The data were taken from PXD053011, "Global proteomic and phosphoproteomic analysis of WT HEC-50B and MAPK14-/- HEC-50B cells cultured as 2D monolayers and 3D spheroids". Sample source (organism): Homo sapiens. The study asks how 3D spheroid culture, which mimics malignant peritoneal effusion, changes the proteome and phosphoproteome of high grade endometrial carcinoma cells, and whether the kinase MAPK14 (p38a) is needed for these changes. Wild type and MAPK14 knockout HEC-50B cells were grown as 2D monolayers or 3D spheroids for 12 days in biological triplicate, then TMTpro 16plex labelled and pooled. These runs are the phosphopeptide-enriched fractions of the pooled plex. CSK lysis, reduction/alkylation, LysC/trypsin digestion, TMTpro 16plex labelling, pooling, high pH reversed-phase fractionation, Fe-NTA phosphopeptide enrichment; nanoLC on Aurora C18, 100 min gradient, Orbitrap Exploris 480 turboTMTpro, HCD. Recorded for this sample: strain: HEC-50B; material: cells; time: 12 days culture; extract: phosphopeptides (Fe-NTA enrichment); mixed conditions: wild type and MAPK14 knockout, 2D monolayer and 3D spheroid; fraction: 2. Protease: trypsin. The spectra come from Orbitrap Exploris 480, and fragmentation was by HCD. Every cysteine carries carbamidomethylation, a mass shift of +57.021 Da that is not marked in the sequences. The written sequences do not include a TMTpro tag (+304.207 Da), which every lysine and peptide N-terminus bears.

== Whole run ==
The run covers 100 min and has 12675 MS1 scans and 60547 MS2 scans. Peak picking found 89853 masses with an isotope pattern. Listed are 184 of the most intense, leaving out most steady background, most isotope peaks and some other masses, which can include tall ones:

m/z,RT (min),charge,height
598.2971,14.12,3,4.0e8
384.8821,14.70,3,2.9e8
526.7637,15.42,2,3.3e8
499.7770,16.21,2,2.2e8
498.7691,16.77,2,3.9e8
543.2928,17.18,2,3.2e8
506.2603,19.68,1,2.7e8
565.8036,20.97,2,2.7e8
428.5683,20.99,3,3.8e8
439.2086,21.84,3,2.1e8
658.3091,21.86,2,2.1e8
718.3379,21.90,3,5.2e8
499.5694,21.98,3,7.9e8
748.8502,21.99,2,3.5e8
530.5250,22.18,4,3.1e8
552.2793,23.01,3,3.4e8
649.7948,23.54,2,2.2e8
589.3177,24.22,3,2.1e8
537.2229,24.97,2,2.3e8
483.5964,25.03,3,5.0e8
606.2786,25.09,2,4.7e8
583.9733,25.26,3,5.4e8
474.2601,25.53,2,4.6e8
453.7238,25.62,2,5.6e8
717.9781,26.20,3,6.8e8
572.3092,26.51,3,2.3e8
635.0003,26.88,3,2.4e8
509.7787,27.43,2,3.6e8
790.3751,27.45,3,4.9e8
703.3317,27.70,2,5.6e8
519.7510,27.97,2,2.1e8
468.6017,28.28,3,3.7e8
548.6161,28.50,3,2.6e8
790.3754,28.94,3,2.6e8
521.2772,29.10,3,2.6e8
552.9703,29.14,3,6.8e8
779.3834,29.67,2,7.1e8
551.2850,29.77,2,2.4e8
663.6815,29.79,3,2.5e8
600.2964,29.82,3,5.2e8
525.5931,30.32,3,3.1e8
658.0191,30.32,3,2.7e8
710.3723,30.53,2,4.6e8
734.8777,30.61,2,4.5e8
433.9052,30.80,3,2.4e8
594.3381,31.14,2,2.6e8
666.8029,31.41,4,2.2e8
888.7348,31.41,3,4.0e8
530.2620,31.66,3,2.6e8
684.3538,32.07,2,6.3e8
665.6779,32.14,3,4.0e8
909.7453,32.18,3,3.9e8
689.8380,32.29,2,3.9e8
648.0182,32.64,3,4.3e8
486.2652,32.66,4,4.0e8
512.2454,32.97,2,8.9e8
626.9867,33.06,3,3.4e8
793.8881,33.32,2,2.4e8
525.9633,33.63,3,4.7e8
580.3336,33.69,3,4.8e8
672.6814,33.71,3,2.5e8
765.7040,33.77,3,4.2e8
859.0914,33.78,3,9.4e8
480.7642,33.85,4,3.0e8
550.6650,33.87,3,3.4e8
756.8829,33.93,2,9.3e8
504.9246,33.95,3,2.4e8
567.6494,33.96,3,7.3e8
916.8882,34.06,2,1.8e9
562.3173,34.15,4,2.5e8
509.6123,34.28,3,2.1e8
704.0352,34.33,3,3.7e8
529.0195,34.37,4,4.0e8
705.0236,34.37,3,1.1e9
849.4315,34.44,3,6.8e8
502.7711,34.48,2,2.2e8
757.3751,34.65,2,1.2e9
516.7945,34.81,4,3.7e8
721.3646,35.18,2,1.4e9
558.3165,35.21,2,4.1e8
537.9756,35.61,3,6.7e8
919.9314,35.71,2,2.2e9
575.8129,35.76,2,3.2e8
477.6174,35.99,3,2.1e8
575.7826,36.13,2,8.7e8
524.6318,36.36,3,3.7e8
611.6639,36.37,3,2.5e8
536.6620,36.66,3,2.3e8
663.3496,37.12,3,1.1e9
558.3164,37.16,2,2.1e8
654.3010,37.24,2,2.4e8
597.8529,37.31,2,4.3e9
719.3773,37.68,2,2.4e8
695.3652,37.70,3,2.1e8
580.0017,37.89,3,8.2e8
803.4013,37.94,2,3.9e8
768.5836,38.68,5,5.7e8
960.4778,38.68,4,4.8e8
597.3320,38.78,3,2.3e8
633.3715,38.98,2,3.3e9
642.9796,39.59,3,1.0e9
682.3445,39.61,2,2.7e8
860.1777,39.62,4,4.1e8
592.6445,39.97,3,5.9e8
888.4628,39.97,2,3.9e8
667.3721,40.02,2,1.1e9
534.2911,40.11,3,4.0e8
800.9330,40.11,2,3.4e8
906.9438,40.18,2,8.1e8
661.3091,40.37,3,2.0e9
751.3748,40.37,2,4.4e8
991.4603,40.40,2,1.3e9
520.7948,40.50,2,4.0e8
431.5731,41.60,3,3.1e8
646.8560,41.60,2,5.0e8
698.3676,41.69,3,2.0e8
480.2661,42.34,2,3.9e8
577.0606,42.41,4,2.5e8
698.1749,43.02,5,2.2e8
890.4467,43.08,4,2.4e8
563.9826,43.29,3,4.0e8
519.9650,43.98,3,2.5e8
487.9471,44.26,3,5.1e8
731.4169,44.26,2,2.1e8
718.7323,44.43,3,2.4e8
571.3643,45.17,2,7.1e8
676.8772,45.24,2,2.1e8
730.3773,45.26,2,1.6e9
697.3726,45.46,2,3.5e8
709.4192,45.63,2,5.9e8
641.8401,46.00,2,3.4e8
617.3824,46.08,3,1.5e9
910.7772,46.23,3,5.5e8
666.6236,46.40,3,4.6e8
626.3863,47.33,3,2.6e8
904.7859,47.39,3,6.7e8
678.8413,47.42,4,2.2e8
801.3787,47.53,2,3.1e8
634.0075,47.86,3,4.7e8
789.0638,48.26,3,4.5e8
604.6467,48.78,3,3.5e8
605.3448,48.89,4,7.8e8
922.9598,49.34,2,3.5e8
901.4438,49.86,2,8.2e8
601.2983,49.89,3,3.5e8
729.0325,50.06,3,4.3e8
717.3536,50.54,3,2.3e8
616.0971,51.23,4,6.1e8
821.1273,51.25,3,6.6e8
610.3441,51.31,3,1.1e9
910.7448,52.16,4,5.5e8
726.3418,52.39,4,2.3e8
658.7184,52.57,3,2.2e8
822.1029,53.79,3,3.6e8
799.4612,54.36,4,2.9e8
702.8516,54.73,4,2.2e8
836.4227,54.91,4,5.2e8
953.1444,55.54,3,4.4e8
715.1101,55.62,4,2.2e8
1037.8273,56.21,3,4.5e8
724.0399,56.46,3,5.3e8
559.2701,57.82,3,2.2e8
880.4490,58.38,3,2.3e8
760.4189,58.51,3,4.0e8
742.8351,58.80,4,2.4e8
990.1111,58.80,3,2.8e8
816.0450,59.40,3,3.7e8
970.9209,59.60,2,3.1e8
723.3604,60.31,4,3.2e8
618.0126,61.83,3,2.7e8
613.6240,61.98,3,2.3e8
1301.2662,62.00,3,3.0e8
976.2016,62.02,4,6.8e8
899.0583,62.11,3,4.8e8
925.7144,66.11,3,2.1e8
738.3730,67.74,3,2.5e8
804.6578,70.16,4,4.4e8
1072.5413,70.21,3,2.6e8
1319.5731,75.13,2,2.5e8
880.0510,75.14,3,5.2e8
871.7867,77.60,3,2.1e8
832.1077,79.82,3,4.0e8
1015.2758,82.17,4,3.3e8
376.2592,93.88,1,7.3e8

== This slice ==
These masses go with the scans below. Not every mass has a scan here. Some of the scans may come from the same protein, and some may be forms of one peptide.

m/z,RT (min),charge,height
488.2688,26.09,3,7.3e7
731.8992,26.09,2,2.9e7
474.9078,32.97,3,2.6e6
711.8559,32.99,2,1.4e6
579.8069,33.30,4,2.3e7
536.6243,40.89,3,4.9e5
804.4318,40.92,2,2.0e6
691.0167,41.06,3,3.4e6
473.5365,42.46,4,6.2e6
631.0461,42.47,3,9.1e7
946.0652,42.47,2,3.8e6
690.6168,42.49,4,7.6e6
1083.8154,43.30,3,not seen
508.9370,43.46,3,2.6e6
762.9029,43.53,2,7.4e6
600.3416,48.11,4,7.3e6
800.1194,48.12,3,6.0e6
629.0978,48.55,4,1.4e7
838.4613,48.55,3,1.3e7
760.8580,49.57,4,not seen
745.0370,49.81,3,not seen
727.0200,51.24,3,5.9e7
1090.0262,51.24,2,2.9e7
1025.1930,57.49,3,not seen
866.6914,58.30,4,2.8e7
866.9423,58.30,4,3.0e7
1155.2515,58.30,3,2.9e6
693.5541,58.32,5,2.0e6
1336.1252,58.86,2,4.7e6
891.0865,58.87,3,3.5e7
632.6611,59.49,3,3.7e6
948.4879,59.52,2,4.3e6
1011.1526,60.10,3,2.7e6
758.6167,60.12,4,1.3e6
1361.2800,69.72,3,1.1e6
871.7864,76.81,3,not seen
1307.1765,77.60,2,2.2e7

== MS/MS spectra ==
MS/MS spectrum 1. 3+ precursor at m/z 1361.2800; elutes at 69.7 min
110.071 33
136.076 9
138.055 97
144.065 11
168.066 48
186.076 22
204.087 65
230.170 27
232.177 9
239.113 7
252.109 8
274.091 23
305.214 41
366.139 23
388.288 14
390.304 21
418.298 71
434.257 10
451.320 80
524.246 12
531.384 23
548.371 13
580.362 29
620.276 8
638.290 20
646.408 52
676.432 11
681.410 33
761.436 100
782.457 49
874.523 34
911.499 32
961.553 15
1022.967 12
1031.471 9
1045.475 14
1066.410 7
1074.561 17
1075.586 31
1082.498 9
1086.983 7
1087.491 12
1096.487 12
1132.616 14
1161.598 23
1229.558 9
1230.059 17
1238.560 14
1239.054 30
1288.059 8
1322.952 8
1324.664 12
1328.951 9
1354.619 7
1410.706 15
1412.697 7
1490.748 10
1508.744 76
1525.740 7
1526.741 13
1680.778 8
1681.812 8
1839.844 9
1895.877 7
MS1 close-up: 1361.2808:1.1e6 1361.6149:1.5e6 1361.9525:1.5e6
Proposed peptides:
1. LLDDISNGYDDS(+79.97)EDGGHTLGDPSYSYETTEK (70%)
2. LLDDISNGYDDSEDGGHT(+79.97)LGDPSYSYETTEK (30%)
Positional isomers that this scan does not fully resolve.
Source protein: Microtubule-associated protein 1B (MAP1B, P46821)
Assignments for the first candidate:
761.436,b4
451.320,y1
1508.744,y10
418.298,b1
646.408,b3
782.457,y4
305.214,whole tag
874.523,b5
681.410,y3
110.071,imm. H
911.499,y5
1075.586,b7
1239.054,b21-H3PO4^2 isotope
580.362,y2
531.384,b2
1161.598,y7
390.304,a1
1074.561,y6
1230.059,y20-H3PO4^2
961.553,b6
1410.706,b10
1132.616,b8
1238.560,b21-H3PO4^2
1045.475,b17-H3PO4^2
1526.741,b11 isotope
1324.664,y8
136.076,imm. Y
1680.778,y12
252.109,internal GGH
239.113,internal HT
1525.740,b11

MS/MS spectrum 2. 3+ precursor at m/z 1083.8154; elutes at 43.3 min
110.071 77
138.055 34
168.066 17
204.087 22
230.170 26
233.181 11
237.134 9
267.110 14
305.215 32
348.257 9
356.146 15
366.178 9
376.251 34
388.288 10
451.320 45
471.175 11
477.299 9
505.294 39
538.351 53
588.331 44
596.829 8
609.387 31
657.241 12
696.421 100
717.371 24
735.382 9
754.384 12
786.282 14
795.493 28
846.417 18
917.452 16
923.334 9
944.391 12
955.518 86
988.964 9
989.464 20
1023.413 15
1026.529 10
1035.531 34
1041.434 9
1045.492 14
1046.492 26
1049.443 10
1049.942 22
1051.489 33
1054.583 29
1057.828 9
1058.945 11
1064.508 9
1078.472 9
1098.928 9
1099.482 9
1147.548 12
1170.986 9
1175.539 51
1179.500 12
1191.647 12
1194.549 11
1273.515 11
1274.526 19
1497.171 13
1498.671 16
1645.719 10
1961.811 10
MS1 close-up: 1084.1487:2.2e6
Proposed peptides:
1. AET(+79.97)EEAEEPEEDGEEHVCVSASK (99%)
Source protein: Microtubule-associated protein 1B (MAP1B, P46821)
Assignments:
696.421,y4
955.518,y6
110.071,imm. H
538.351,y2
1175.539,b8-H3PO4
451.320,y1
588.331,b3-H3PO4
505.294,b2
376.251,b1
305.215,whole tag
609.387,y3
1054.583,y7
795.493,y5
1046.492,b7-H3PO4
717.371,b4-H3PO4
1049.942,b16-H3PO4^2 isotope
989.464,y15^2 isotope
846.417,b5-H3PO4
917.452,b6-H3PO4
356.146,internal EEP
267.110,internal EH
944.391,b5
1191.647,y8
1273.515,b8
471.175,internal PEED
1049.443,b16-H3PO4^2
988.964,y15^2
366.178,internal EHV
348.257,a1
237.134,internal HV
477.299,a2

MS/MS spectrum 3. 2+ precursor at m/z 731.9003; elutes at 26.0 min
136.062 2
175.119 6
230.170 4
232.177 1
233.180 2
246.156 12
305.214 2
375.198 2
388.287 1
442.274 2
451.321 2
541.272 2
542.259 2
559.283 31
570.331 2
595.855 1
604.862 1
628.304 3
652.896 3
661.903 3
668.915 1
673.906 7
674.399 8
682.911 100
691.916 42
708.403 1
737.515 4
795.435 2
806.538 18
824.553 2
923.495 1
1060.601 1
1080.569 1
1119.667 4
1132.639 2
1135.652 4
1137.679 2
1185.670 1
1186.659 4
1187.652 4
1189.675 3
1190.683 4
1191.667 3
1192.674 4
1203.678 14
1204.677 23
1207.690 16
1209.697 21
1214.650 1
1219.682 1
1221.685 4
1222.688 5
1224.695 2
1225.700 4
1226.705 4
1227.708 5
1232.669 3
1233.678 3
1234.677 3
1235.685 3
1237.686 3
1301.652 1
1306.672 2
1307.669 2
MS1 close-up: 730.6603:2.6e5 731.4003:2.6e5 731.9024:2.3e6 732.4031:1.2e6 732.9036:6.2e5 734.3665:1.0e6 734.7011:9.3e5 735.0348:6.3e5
Proposed peptides:
1. KS(+79.97)PSEAR (95%)
Source protein: Microtubule-associated protein 1B (MAP1B, P46821)
Assignments:
682.911,p-H3PO4^2
559.283,y5
806.538,b2-H3PO4
246.156,y2
175.119,y1
1119.667,b5-H3PO4
737.515,b1
628.304,y6-H3PO4
305.214,whole tag
541.272,y5-H2O
375.198,y3
542.259,y5-NH3
595.855,b6-H3PO4^2

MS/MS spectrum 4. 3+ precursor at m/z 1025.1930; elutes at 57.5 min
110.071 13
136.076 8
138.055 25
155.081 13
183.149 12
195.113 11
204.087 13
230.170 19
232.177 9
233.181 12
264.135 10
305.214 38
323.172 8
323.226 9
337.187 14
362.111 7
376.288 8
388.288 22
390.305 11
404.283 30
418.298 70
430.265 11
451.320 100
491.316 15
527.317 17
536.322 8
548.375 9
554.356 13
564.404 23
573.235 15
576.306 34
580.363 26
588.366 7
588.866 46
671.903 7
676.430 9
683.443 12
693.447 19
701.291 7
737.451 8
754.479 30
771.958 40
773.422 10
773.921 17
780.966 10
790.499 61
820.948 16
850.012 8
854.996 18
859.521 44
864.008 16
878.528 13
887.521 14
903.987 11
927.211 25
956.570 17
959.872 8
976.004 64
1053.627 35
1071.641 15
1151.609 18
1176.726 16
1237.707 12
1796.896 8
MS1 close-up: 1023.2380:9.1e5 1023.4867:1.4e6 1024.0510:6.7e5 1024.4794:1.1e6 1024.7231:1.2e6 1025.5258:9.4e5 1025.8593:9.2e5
Proposed peptides:
1. VSPSKS(+79.97)PSLS(+79.97)PSPPS(+79.97)PLEK (85%)
2. VSPSKS(+79.97)PSLSPS(+79.97)PPS(+79.97)PLEK (10%)
Positional isomers that this scan does not fully resolve.
Source protein: Microtubule-associated protein 1B (MAP1B, P46821)
Assignments for the first candidate:
451.320,y1
790.499,y4
588.866,b6-H3PO4^2
859.521,y5-H3PO4
305.214,whole tag
1053.627,y7-H3PO4
576.306,y7^2
404.283,b1
580.363,y2
693.447,y3
1151.609,y7
956.570,y6-H3PO4
527.317,y7-H3PO4^2
820.948,b10-H3PO4^2
1176.726,b6-H3PO4
491.316,b2
554.356,b5^2
1237.707,y9-H3PO4
430.265,y5-H3PO4^2
195.113,internal PP
376.288,a1
737.451,b9-H3PO4^2
362.111,internal PPS(+79.97)
588.366,b3
701.291,internal PPS(+79.97)PLE

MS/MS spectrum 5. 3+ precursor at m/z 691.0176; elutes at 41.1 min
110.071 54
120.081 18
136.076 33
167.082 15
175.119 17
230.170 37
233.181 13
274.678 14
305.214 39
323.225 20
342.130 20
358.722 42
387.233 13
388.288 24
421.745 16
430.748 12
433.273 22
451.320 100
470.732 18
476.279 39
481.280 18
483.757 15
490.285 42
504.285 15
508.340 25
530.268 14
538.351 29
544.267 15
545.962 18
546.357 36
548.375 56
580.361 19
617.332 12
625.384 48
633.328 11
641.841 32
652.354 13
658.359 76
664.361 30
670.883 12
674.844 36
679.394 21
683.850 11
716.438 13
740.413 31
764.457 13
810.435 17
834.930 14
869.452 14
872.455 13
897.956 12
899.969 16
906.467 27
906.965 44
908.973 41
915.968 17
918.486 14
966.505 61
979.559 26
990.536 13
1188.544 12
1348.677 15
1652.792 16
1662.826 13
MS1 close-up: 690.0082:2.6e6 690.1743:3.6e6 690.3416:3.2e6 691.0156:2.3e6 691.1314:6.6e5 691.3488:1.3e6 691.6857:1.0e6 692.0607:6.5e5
Proposed peptides:
1. SRVS(+79.97)GSFPEDSSK (95%)
Source protein: Syntaxin-7 (STX7, O15400)
Assignments:
451.320,y1
658.359,p-H3PO4^3
966.505,y6
625.384,y3
358.722,b4-H3PO4^2
305.214,whole tag
674.844,b10-H3PO4^2
740.413,y4
538.351,y2
342.130,internal PED
470.732,b6-H2O^2
120.081,imm. F
504.285,b7-H3PO4^2
544.267,b7-H2O^2
1348.677,b10-H3PO4
483.757,y6^2
869.452,y5
274.678,b2^2
716.438,b4-H3PO4
387.233,b5-H3PO4^2
430.748,b6-H3PO4^2
617.332,b9-H3PO4^2

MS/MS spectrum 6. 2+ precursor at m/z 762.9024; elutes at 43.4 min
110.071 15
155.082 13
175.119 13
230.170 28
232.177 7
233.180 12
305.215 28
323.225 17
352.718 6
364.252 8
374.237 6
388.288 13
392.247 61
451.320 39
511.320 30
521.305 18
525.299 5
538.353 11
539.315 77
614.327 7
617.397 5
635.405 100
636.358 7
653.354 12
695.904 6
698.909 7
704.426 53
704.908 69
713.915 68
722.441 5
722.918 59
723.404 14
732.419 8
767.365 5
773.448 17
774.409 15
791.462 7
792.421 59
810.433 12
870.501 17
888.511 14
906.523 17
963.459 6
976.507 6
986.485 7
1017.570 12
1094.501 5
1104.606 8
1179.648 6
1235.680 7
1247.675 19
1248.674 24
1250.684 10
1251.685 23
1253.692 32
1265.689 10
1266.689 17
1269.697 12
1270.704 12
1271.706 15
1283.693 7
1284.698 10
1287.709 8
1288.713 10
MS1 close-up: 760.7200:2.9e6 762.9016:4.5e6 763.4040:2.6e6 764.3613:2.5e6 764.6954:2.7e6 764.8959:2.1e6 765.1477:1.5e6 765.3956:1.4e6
Proposed peptides:
1. SFPSS(+79.97)PSK (98%)
Source protein: Histone-lysine N-methyltransferase EHMT2 (EHMT2, Q96KQ7)
Assignments:
635.405,y3
539.315,b2
713.915,p-H3PO4^2
392.247,b1
792.421,b5-H3PO4
704.426,y4-H3PO4
451.320,y1
511.320,a2
305.215,whole tag
521.305,b2-H2O
723.404,b4
888.511,y6-H3PO4
538.353,y2
364.252,a1
986.485,y6
791.462,y5-H3PO4
352.718,y4-H3PO4^2
976.507,b7-H3PO4
617.397,y3-H2O

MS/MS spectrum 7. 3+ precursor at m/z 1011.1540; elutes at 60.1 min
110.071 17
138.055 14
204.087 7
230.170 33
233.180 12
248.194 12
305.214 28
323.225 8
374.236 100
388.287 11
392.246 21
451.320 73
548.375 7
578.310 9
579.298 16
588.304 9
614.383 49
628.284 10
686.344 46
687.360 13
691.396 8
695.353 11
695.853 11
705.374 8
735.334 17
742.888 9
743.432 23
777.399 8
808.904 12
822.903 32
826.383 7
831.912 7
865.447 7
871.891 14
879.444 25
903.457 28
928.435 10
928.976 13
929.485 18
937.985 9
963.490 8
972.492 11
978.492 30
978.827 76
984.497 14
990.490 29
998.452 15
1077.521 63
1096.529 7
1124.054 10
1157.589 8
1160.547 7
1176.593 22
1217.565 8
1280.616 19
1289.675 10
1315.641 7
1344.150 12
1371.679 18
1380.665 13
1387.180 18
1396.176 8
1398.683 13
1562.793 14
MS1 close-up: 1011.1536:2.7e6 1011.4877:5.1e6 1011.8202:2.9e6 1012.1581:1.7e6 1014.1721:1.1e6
Proposed peptides:
1. S(+79.97)PSEARQDVDLCLVSSCEYK (85%)
2. SPS(+79.97)EARQDVDLCLVSSCEYK (15%)
Positional isomers that this scan does not fully resolve.
Source protein: Microtubule-associated protein 1B (MAP1B, P46821)
Assignments for the first candidate:
978.827,p-H3PO4^3 isotope
451.320,y1
1077.521,y6
614.383,y2
686.344,b10-H3PO4^2
822.903,b12-H3PO4^2
978.492,p-H3PO4^3
990.490,y5
305.214,whole tag
903.457,y4
879.444,b13-H3PO4^2
743.432,y3
1176.593,y7
1280.616,y19^2
929.485,b14-H3PO4^2 isotope
1371.679,b10-H3PO4
735.334,b10^2
579.298,b8-H3PO4^2
1562.793,y10
871.891,b12^2
687.360,b4-H3PO4
928.976,b14-H3PO4^2
628.284,b8^2
1124.054,y16^2
928.435,b13^2
1289.675,y8
742.888,b11-H3PO4^2
1157.589,b8-H3PO4
1160.547,b18-H3PO4^2

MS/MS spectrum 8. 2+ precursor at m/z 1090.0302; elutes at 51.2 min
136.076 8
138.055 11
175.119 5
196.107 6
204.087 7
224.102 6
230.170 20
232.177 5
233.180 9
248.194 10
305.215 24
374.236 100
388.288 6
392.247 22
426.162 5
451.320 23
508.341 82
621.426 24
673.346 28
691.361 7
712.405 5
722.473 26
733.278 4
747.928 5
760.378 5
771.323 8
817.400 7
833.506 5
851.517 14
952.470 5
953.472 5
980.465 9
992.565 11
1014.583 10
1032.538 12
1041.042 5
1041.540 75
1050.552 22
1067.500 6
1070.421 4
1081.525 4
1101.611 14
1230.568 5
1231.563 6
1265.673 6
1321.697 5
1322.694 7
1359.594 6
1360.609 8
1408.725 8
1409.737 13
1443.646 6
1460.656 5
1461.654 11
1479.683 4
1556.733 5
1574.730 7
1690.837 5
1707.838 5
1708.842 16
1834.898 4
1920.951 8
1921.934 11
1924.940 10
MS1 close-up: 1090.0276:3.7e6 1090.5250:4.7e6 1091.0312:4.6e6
Proposed peptides:
1. S(+79.97)PSDSGYSYETIGK (85%)
2. SPS(+79.97)DSGYSYETIGK (10%)
Positional isomers that this scan does not fully resolve.
Source protein: Microtubule-associated protein 1B (MAP1B, P46821)
Assignments for the first candidate:
508.341,y2
673.346,b4-H3PO4
722.473,y4
305.215,whole tag
621.426,y3
451.320,y1
851.517,y5
1101.611,y7
1409.737,y10 isotope
1014.583,y6
980.465,b7-H3PO4
1360.609,b10-H3PO4 isotope
771.323,b4
136.076,imm. Y
1408.725,y10
817.400,b6-H3PO4
1322.694,y9 isotope
1359.594,b10-H3PO4
1067.500,b8-H3PO4
1231.563,b9-H3PO4 isotope
1041.042,p-H3PO4^2
760.378,b5-H3PO4
1321.697,y9
1230.568,b9-H3PO4
1460.656,b11-H3PO4
1707.838,y13
833.506,y5-H2O

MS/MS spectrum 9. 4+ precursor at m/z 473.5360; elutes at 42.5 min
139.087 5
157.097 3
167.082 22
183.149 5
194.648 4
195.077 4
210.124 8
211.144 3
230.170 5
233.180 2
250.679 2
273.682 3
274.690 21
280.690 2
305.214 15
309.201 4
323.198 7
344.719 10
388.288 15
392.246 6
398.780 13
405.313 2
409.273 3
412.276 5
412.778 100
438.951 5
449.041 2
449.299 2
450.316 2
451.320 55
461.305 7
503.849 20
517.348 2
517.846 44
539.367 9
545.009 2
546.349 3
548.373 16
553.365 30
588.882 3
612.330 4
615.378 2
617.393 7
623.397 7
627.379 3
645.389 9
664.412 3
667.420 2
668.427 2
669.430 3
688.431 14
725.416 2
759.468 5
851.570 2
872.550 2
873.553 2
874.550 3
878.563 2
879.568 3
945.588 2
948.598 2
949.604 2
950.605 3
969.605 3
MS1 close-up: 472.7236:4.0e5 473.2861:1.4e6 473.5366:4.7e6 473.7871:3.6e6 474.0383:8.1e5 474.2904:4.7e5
Proposed peptides:
1. SKPLAAS(+79.97)PK (99%)
Source protein: Microtubule-associated protein 1B (MAP1B, P46821)
Assignments:
412.778,b2^2
451.320,y1
517.846,b4^2
553.365,b5^2
274.690,y2^2
548.373,y2
305.214,whole tag
688.431,y4-H3PO4
344.719,y4-H3PO4^2
461.305,b3^2
617.393,y3-H3PO4
623.397,b7-H3PO4^2
392.246,b1
183.149,internal PL-CO
759.468,y5-H3PO4
309.201,y3-H3PO4^2
588.882,b6^2
211.144,internal PL
969.605,y7-H3PO4
449.041,p-H3PO4^4
872.550,y6-H3PO4

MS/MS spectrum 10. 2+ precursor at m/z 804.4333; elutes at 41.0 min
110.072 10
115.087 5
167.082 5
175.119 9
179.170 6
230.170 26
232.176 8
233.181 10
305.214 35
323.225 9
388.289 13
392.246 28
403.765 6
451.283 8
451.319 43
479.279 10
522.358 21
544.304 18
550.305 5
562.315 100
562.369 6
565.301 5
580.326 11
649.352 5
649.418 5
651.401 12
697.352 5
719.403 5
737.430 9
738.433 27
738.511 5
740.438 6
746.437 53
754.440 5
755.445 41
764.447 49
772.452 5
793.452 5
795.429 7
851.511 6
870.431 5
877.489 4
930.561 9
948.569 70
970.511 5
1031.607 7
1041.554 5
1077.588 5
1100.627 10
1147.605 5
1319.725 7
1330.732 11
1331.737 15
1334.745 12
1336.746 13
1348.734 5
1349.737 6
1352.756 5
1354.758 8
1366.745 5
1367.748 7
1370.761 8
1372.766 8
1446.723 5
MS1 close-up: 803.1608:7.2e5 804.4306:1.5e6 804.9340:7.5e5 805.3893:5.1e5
Proposed peptides:
1. SST(+79.97)PLSEAK (99%)
Source protein: Microtubule-associated protein 1B (MAP1B, P46821)
Assignments:
562.315,b3-H3PO4
948.569,y6
451.319,y1
755.445,p-H3PO4^2
305.214,whole tag
392.246,b1
738.433,y4
522.358,y2
651.401,y3
479.279,b2
930.561,y6-H2O
451.283,a2
1031.607,y7-H3PO4
795.429,p-H2O^2
851.511,y5
870.431,b5
565.301,y7^2
772.452,b5-H3PO4

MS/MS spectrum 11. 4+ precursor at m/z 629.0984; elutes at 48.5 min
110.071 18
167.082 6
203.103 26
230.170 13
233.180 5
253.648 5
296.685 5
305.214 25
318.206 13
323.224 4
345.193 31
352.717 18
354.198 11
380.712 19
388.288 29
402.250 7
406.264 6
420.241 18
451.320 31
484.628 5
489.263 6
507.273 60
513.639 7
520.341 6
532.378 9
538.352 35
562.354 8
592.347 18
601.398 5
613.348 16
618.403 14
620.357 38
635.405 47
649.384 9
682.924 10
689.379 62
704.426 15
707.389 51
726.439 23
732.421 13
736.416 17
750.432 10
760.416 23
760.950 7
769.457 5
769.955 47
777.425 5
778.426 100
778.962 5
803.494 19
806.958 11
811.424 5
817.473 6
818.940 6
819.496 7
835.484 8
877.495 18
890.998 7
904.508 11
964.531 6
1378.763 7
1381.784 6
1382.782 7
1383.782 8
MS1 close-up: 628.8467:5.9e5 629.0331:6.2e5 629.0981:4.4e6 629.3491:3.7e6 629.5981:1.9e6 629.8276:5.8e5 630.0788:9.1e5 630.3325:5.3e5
Proposed peptides:
1. DSISAVSSEKVS(+79.97)PSK (99%)
Source protein: Microtubule-associated protein 1B (MAP1B, P46821)
Assignments:
778.426,b5
689.379,b4-H2O
507.273,b2
707.389,b4
635.405,y3
769.955,y9-H3PO4^2
620.357,b3
538.352,y2
451.320,y1
305.214,whole tag
760.416,b5-H2O
726.439,y8-H3PO4^2
803.494,y5-H3PO4
877.495,b6
352.717,y4-H3PO4^2
420.241,b1
736.416,internal SSEK
704.426,y4-H3PO4
618.403,y6-H3PO4^2
318.206,y3^2
806.958,b10^2
750.432,a5
682.924,y7-H3PO4^2
532.378,internal KV
649.384,internal SEK
562.354,internal EK
890.998,b12-H3PO4^2
819.496,y10-H3PO4^2
402.250,y5-H3PO4^2
964.531,b7
489.263,b2-H2O
520.341,y2-H2O
818.940,y9^2

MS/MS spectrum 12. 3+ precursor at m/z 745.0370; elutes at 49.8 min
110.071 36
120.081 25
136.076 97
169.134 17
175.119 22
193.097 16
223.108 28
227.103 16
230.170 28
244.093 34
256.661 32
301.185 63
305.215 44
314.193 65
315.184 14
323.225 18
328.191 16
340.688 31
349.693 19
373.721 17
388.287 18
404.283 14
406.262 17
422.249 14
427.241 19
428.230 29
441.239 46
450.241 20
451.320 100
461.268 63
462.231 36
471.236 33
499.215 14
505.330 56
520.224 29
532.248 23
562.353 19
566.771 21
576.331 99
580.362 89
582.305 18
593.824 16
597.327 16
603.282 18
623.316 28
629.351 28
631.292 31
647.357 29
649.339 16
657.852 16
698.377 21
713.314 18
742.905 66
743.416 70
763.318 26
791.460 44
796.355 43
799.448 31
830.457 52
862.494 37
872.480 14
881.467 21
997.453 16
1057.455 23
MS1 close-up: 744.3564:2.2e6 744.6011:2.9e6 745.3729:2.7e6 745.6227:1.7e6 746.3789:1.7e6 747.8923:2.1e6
Proposed peptides:
1. TTS(+79.97)PPEVSGYSYEK (85%)
2. TT(+79.97)SPPEVSGYSYEK (10%)
Positional isomers that this scan does not fully resolve.
Source protein: Microtubule-associated protein 1B (MAP1B, P46821)
Assignments for the first candidate:
451.320,y1
576.331,b3-H3PO4
136.076,imm. Y
580.362,y2
830.457,y4
305.215,whole tag
562.353,y2-H2O
406.262,b1
997.453,b6

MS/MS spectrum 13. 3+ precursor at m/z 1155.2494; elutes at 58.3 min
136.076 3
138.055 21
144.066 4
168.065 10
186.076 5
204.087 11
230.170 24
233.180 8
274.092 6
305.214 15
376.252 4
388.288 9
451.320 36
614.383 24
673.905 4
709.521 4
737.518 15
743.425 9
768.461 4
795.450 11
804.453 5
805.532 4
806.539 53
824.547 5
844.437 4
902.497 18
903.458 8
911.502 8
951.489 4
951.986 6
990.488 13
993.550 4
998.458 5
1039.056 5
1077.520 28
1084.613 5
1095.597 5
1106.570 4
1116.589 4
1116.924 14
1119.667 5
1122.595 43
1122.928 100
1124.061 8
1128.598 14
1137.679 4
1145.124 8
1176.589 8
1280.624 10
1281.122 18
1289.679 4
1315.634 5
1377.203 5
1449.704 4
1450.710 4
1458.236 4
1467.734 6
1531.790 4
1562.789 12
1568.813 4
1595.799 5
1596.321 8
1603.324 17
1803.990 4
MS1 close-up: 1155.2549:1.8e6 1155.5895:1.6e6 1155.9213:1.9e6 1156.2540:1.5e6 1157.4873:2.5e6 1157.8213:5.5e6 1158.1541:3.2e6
Compared with scan 7, this peptide measures about 432.29 Da heavier. The peaks in common include scan 7's y4, y5, y6, y7, y8, y10, y16^2 and y19^2. Moved by the same mass, divided by the ion's charge: that scan's b8^2 to 844.437 (b9^2 here), b10^2 to 951.489 (b11^2 here).
Proposed peptides:
1. KS(+79.97)PSEARQDVDLCLVSSCEYK (85%)
2. KSPS(+79.97)EARQDVDLCLVSSCEYK (10%)
Positional isomers that this scan does not fully resolve.
Source protein: Microtubule-associated protein 1B (MAP1B, P46821)
Assignments for the first candidate:
1122.928,p-H3PO4^3 isotope
806.539,b2-H3PO4
1122.595,p-H3PO4^3
451.320,y1
1077.520,y6
614.383,y2
1281.122,y19^2 isotope
902.497,b11-H3PO4^2
305.214,whole tag
737.518,b1
990.488,y5
1562.789,y10
795.450,b9-H3PO4^2
1280.624,y19^2
743.425,y3
903.458,y4
1176.589,y7
1145.124,b15-H3PO4^2
1124.061,y16^2
951.986,b11^2 isotope
1095.597,b14-H3PO4^2
1119.667,b5-H3PO4
1039.056,b13-H3PO4^2
1289.679,y8
1450.710,y9 isotope
844.437,b9^2
951.489,b11^2
709.521,a1
1803.990,b11-H3PO4
673.905,b7-H3PO4^2
1458.236,b20-H3PO4^2
1449.704,y9
136.076,imm. Y

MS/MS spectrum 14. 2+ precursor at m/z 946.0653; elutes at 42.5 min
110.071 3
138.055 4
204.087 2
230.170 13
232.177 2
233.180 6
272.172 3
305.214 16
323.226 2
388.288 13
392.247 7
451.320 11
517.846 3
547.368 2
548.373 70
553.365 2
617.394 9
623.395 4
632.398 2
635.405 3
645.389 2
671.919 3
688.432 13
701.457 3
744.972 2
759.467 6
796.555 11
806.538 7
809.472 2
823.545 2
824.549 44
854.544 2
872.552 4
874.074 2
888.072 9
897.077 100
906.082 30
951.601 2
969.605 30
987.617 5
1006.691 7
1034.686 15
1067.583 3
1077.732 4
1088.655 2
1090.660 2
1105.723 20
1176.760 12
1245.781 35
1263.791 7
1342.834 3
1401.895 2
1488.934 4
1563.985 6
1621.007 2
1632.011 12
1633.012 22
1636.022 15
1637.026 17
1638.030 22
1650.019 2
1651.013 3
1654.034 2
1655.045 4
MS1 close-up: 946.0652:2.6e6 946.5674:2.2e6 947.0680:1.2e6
Same neutral mass as scan 9, at another charge and at about the same time. Recurring here: that scan's b1, b4^2, b5^2, y1 and y2.
Proposed peptides:
1. SKPLAAS(+79.97)PK (99%)
Source protein: Microtubule-associated protein 1B (MAP1B, P46821)
Assignments:
897.077,p-H3PO4^2
548.373,y2
824.549,b2
1245.781,b7-H3PO4
969.605,y7-H3PO4
1105.723,b5
305.214,whole tag
1034.686,b4
688.432,y4-H3PO4
1176.760,b6
451.320,y1
796.555,a2
617.394,y3-H3PO4
392.247,b1
806.538,b2-H2O
1006.691,a4
759.467,y5-H3PO4
623.395,b7-H3PO4^2
1077.732,a5
872.552,y6-H3PO4
701.457,y8-H3PO4^2
1067.583,y7
1342.834,b8-H3PO4
671.919,b8-H3PO4^2
517.846,b4^2
553.365,b5^2
1401.895,y8-H3PO4

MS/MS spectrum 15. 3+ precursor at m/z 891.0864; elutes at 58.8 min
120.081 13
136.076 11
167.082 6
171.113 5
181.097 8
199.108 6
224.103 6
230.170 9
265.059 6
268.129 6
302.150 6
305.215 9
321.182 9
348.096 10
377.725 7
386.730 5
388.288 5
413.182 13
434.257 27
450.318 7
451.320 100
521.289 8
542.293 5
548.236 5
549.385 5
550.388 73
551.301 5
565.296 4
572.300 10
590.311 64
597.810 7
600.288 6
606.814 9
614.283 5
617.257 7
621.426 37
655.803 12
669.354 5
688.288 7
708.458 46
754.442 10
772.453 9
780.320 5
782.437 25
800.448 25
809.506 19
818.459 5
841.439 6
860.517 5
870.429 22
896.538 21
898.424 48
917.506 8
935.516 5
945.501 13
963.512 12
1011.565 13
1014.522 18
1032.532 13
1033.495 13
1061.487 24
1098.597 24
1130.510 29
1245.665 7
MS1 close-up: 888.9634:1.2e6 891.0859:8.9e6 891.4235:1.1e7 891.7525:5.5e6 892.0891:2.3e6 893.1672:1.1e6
Proposed peptides:
1. ESS(+79.97)PLYS(+79.97)PTFSDSTSAVK (95%)
Source protein: Microtubule-associated protein 1B (MAP1B, P46821)
Assignments:
451.320,y1
550.388,y2
590.311,b3-H3PO4
898.424,b5
708.458,y4
621.426,y3
1130.510,b7-H3PO4
434.257,b1
800.448,b5-H3PO4
1061.487,b6
1098.597,y8
870.429,a5
896.538,y6
809.506,y5
1011.565,y7
1033.495,a6
120.081,imm. F
963.512,b6-H3PO4
136.076,imm. Y
305.215,whole tag
181.097,internal PT-H2O
521.289,b2
688.288,b3
1245.665,y9
199.108,internal PT
265.059,internal S(+79.97)P
548.236,internal PTFSD
171.113,internal AV

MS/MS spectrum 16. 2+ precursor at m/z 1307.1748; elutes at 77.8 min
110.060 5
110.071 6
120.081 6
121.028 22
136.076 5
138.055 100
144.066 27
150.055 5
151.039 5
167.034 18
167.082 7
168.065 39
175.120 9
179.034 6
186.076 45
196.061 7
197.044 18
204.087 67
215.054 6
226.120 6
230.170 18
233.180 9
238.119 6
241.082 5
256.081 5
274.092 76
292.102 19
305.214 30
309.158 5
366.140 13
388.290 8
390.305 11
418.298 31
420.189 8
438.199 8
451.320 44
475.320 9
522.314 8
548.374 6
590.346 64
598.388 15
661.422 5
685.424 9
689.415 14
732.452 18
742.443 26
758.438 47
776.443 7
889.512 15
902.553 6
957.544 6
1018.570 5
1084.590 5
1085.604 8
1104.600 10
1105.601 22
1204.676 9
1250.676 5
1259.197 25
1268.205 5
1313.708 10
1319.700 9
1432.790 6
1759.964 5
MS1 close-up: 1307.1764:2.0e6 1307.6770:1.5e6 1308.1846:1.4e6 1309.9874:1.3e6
Proposed peptides:
1. LGDVS(+79.97)PTQIDVSQFGSFK (70%)
2. LGDVSPT(+79.97)QIDVSQFGSFK (30%)
Positional isomers that this scan does not fully resolve.
Source protein: Microtubule-associated protein 1B (MAP1B, P46821)
Assignments for the first candidate:
590.346,b3
758.438,b5-H3PO4
451.320,y1
418.298,b1
305.214,whole tag
742.443,y4
598.388,y2
889.512,y5
689.415,b4
390.305,a1
1104.600,y7
475.320,b2
685.424,y3
420.189,internal SQFG
120.081,imm. F
1084.590,b8-H3PO4
661.422,a4

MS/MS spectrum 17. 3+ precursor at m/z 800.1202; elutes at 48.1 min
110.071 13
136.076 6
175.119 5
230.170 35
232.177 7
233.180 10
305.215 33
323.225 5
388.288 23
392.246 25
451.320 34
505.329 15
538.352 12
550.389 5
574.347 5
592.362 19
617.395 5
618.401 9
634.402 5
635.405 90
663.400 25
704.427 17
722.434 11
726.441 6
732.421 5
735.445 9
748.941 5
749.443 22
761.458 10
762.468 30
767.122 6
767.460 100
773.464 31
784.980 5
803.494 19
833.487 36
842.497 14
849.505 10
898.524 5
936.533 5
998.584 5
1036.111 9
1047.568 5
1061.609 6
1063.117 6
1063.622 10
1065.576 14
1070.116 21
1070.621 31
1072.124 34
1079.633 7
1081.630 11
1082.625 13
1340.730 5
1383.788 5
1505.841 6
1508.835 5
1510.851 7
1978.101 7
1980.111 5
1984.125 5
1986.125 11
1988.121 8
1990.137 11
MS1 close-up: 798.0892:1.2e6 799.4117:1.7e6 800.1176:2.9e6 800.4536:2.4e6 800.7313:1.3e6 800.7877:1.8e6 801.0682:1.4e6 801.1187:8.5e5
Compared with scan 11, this peptide measures about 115.03 Da lighter. Shared peaks include scan 11's y1, y2 and y3. Shifted by that mass: scan 11's b2 to 392.246 (b1 here), b3 to 505.329 (b2 here), b4 to 592.362 (b3 here), b5 to 663.400 (b4 here), b6 to 762.468 (b5 here).
Proposed peptides:
1. SISAVSSEKVS(+79.97)PSK (99%)
Source protein: Microtubule-associated protein 1B (MAP1B, P46821)
Assignments:
767.460,p-H3PO4^3
635.405,y3
833.487,b11-H3PO4^2
451.320,y1
305.215,whole tag
762.468,b5
663.400,b4
392.246,b1
749.443,b9^2
803.494,y5-H3PO4
592.362,b3
704.427,y4-H3PO4
505.329,b2
1065.576,b8
538.352,y2
849.505,b6
618.401,y6-H3PO4^2
726.441,y8-H3PO4^2
898.524,y12-H3PO4^2
574.347,b3-H2O
936.533,b7
1047.568,b8-H2O
617.395,y3-H2O

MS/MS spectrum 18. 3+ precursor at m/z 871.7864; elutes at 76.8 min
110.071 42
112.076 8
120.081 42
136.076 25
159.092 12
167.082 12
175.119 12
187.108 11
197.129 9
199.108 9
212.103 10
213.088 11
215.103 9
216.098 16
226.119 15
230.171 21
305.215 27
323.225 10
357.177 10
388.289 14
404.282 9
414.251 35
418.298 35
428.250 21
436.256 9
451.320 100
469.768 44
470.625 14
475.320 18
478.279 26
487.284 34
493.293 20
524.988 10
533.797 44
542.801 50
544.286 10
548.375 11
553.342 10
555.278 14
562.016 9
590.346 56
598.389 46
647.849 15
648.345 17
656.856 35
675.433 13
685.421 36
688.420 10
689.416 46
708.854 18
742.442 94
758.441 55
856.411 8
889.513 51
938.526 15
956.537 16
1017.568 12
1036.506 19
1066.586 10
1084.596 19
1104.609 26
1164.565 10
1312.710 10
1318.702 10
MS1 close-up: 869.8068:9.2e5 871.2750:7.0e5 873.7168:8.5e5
Proposed peptides:
1. LGDVS(+79.97)PTQIDVSQFGSFK (99%)
Source protein: Microtubule-associated protein 1B (MAP1B, P46821)
Assignments:
451.320,y1
742.442,y4
590.346,b3
758.441,b5-H3PO4
889.513,y5
689.416,b4
598.389,y2
120.081,imm. F
685.421,y3
418.298,b1
305.215,whole tag
1104.609,y7
1084.596,b8-H3PO4
1036.506,b7-H2O
475.320,b2
216.098,internal SQ
956.537,b7-H3PO4
555.278,internal PTQID
1017.568,y6
187.108,internal VS
544.286,y7-NH3^2
357.177,internal QID
1312.710,b10-H3PO4
1164.565,b8-H2O
1318.702,y9
215.103,internal DV
199.108,internal PT
436.256,y5-H2O^2
856.411,b5

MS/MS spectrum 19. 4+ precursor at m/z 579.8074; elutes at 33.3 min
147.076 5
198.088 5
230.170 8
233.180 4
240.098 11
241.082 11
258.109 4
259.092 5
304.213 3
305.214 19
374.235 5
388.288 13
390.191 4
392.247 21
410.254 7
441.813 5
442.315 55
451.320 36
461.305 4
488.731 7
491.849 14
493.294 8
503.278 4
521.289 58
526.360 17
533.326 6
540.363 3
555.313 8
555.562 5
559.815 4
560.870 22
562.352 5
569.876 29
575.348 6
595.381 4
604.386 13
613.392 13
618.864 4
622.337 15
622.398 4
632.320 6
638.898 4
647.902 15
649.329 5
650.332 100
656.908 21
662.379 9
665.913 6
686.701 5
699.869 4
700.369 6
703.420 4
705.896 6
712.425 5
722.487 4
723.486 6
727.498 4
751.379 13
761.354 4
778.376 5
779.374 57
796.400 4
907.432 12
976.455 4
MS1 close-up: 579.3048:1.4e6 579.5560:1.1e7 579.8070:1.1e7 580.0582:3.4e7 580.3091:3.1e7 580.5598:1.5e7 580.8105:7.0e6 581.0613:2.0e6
Proposed peptides:
1. LDS(+79.97)QEPGRQTPDRK isolated at M+1 (15%)
2. LDSQEPGRQT(+79.97)PDRK isolated at M+1 (15%)
Positional isomers that this scan does not fully resolve.
Source protein: Uncharacterized protein CXorf38 (CXorf38, Q8TB03), if the peptide is right
Assignments for the first candidate:
451.320,y1
305.214,whole tag
410.254,y4^2
700.369,b10-H3PO4^2 isotope
533.326,b2
699.869,b10-H3PO4^2
304.213,y2^2

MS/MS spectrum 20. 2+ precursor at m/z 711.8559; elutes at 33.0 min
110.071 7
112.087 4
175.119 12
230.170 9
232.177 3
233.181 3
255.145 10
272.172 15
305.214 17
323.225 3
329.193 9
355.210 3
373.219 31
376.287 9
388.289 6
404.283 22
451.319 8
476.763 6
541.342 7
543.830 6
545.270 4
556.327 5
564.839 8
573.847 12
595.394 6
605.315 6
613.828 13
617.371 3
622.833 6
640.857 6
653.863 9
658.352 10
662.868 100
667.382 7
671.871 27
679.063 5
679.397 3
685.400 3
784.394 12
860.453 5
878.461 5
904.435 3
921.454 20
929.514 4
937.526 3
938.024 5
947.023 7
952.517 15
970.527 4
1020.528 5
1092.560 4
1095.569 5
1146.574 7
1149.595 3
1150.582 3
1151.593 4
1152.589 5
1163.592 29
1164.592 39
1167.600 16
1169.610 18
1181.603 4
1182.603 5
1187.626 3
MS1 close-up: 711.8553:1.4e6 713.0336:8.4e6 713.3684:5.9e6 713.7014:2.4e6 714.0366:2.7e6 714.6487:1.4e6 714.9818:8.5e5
Proposed peptides:
1. VHGS(+79.97)LGDTPR (99%)
Source protein: Histone-lysine N-methyltransferase EHMT2 (EHMT2, Q96KQ7)
Assignments:
662.868,p-H3PO4^2
373.219,y3
404.283,b1
921.454,y9-H3PO4
305.214,whole tag
272.172,y2
952.517,b7-H3PO4
784.394,y8-H3PO4
175.119,y1
255.145,y2-NH3
658.352,y6
376.287,a1
541.342,b2
110.071,imm. H
667.382,b4-H3PO4
476.763,b7-H3PO4^2
545.270,y5
112.087,imm. R-NH3
355.210,y3-H2O

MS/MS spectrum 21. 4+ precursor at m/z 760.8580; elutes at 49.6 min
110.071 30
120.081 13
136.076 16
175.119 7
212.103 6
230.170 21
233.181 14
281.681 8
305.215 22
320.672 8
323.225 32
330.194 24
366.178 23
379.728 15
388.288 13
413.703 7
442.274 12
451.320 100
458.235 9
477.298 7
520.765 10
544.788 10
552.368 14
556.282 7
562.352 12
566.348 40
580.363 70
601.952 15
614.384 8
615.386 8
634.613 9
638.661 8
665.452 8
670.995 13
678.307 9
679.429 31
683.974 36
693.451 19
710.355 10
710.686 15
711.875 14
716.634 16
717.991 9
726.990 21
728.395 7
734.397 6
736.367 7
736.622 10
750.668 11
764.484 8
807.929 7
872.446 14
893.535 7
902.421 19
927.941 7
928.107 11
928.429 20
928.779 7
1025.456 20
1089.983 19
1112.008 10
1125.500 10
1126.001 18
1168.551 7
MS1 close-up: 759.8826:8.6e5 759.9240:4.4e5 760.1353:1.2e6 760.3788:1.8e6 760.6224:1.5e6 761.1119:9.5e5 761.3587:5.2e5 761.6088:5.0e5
Proposed peptides:
1. RES(+79.97)VASGDDRAEEDMDEAIEK (90%)
Source protein: Microtubule-associated protein 1B (MAP1B, P46821)
Assignments:
451.320,y1
580.363,y2
330.194,b3-H3PO4^2
305.215,whole tag
1025.456,b16-H3PO4^2
693.451,y3
902.421,b14-H3PO4^2
1089.983,b17-H3PO4^2
1126.001,b18-H3PO4^2 isotope
716.634,b16^3
379.728,b4-H3PO4^2
562.352,y2-H2O
544.788,b8-H3PO4^2
1125.500,b18-H3PO4^2
736.622,p-H3PO4^4 isotope
634.613,b14^3
764.484,y4
281.681,y2-H2O^2
927.941,y13^2
893.535,y5
736.367,p-H3PO4^4

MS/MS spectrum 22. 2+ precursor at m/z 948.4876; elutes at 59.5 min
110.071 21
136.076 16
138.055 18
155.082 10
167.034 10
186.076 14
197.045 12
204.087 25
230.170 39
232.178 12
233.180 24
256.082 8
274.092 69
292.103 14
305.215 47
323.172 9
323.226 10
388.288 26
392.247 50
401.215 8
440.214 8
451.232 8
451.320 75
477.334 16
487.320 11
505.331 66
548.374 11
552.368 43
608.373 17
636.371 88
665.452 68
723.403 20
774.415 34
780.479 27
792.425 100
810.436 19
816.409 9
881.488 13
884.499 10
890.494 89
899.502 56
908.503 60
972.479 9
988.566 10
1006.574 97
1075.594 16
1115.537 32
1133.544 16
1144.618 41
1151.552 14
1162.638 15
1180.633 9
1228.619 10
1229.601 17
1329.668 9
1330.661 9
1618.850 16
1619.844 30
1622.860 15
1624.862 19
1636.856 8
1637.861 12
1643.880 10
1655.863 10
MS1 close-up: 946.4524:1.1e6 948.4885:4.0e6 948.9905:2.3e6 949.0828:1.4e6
Proposed peptides:
1. SLMSS(+79.97)PEDLTK (99%)
Source protein: Microtubule-associated protein 1B (MAP1B, P46821)
Assignments:
792.425,b5-H3PO4
1006.574,y6
636.371,b3
451.320,y1
665.452,y3
505.331,b2
899.502,p-H3PO4^2
392.247,b1
305.215,whole tag
552.368,y2
780.479,y4
723.403,b4
608.373,a3
1133.544,b8-H3PO4
1075.594,y7-H3PO4
477.334,a2
1162.638,y8-H3PO4
487.320,b2-H2O
988.566,y6-H2O

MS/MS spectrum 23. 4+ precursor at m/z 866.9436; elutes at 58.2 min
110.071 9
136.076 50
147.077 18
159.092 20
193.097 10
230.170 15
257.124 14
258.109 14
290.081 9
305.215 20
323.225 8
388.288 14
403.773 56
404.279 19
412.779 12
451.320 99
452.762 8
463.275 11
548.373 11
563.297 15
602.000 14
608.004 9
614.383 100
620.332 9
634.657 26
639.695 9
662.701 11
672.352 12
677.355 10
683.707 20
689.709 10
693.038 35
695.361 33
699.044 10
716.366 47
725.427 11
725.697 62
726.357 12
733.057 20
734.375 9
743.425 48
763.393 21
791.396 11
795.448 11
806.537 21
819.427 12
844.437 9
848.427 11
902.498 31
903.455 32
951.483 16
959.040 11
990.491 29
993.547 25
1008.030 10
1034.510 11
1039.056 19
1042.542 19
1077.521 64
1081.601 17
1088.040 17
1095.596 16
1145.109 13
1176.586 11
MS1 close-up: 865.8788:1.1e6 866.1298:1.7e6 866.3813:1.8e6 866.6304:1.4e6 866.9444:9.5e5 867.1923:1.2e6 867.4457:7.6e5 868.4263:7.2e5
Proposed peptides:
1. KS(+79.97)PSEARQDVDLCLVSSCEYK isolated at M+1 (99%)
Source protein: Microtubule-associated protein 1B (MAP1B, P46821)
Assignments:
614.383,y2
451.320,y1
1077.521,y6
725.697,b13^3
403.773,b2-H3PO4^2
136.076,imm. Y
743.425,y3
903.455,y4
902.498,b11-H3PO4^2
990.491,y5
634.657,b11^3
806.537,b2-H3PO4
763.393,b14^3
305.215,whole tag
1039.056,b13-H3PO4^2
1088.040,b13^2
951.483,b11^2
1095.596,b14-H3PO4^2
563.297,b9^3
672.352,b12^3
1176.586,y7
959.040,b12-H3PO4^2
795.448,b9-H3PO4^2
1008.030,b12^2
290.081,internal CE
844.437,b9^2
452.762,b2^2

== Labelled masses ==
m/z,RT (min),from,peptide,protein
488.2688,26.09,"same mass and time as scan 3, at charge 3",KS(+79.97)PSEAR,MAP1B
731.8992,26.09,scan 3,KS(+79.97)PSEAR,MAP1B
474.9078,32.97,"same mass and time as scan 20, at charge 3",VHGS(+79.97)LGDTPR,EHMT2
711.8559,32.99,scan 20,VHGS(+79.97)LGDTPR,EHMT2
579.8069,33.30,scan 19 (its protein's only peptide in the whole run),LDS(+79.97)QEPGRQTPDRK isolated at M+1 (only a guess),"CXorf38, if the peptide is right (rests on one peptide)"
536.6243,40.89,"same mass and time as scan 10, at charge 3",SST(+79.97)PLSEAK,MAP1B
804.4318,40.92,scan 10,SST(+79.97)PLSEAK,MAP1B
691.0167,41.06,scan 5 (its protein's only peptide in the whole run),SRVS(+79.97)GSFPEDSSK,STX7 (rests on one peptide)
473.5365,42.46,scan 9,SKPLAAS(+79.97)PK,MAP1B
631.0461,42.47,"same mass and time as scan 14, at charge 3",SKPLAAS(+79.97)PK,MAP1B
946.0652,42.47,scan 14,SKPLAAS(+79.97)PK,MAP1B
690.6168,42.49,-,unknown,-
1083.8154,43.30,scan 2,AET(+79.97)EEAEEPEEDGEEHVCVSASK,MAP1B
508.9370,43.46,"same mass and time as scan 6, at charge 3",SFPSS(+79.97)PSK,EHMT2
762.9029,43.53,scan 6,SFPSS(+79.97)PSK,EHMT2
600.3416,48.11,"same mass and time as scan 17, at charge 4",SISAVSSEKVS(+79.97)PSK,MAP1B
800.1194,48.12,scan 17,SISAVSSEKVS(+79.97)PSK,MAP1B
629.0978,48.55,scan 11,DSISAVSSEKVS(+79.97)PSK,MAP1B
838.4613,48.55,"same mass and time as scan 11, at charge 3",DSISAVSSEKVS(+79.97)PSK,MAP1B
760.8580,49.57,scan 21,RES(+79.97)VASGDDRAEEDMDEAIEK,MAP1B
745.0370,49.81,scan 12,TTS(+79.97)PPEVSGYSYEK (site uncertain),MAP1B
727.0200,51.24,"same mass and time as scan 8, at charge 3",S(+79.97)PSDSGYSYETIGK (site uncertain),MAP1B
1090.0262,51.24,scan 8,S(+79.97)PSDSGYSYETIGK (site uncertain),MAP1B
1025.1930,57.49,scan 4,VSPSKS(+79.97)PSLS(+79.97)PSPPS(+79.97)PLEK (site uncertain),MAP1B
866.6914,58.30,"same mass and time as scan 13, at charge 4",KS(+79.97)PSEARQDVDLCLVSSCEYK (site uncertain),MAP1B
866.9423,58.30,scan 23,KS(+79.97)PSEARQDVDLCLVSSCEYK isolated at M+1,MAP1B
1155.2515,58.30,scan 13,KS(+79.97)PSEARQDVDLCLVSSCEYK (site uncertain),MAP1B
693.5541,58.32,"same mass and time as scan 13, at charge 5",KS(+79.97)PSEARQDVDLCLVSSCEYK (site uncertain),MAP1B
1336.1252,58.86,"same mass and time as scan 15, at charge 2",ESS(+79.97)PLYS(+79.97)PTFSDSTSAVK,MAP1B
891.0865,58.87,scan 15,ESS(+79.97)PLYS(+79.97)PTFSDSTSAVK,MAP1B
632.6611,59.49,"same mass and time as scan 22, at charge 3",SLMSS(+79.97)PEDLTK,MAP1B
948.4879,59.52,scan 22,SLMSS(+79.97)PEDLTK,MAP1B
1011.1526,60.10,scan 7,S(+79.97)PSEARQDVDLCLVSSCEYK (site uncertain),MAP1B
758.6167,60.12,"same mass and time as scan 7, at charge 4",S(+79.97)PSEARQDVDLCLVSSCEYK (site uncertain),MAP1B
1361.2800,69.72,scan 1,LLDDISNGYDDS(+79.97)EDGGHTLGDPSYSYETTEK (site uncertain),MAP1B
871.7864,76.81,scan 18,LGDVS(+79.97)PTQIDVSQFGSFK,MAP1B
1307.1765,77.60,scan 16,LGDVS(+79.97)PTQIDVSQFGSFK (site uncertain),MAP1B

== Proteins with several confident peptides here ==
- Scans 1, 2, 3, 4, 7, 8, 9, 10, 11, 12, 13, 14, 15, 16, 17, 18, 21, 22 and 23: 16 peptides of Microtubule-associated protein 1B (MAP1B, P46821). These scans cover residues 742-750, 828-838, 946-968, 990-1010, 1241-1269, 1497-1514, 1791-1808, 1915-1928, 1963-1976, 1983-2013, 2071-2091 and 2265-2273 of its 2468 residues.
- Scans 6 and 20: 2 peptides of Histone-lysine N-methyltransferase EHMT2 (EHMT2, Q96KQ7). These scans cover residues 37-46 and 115-122 of its 1210 residues.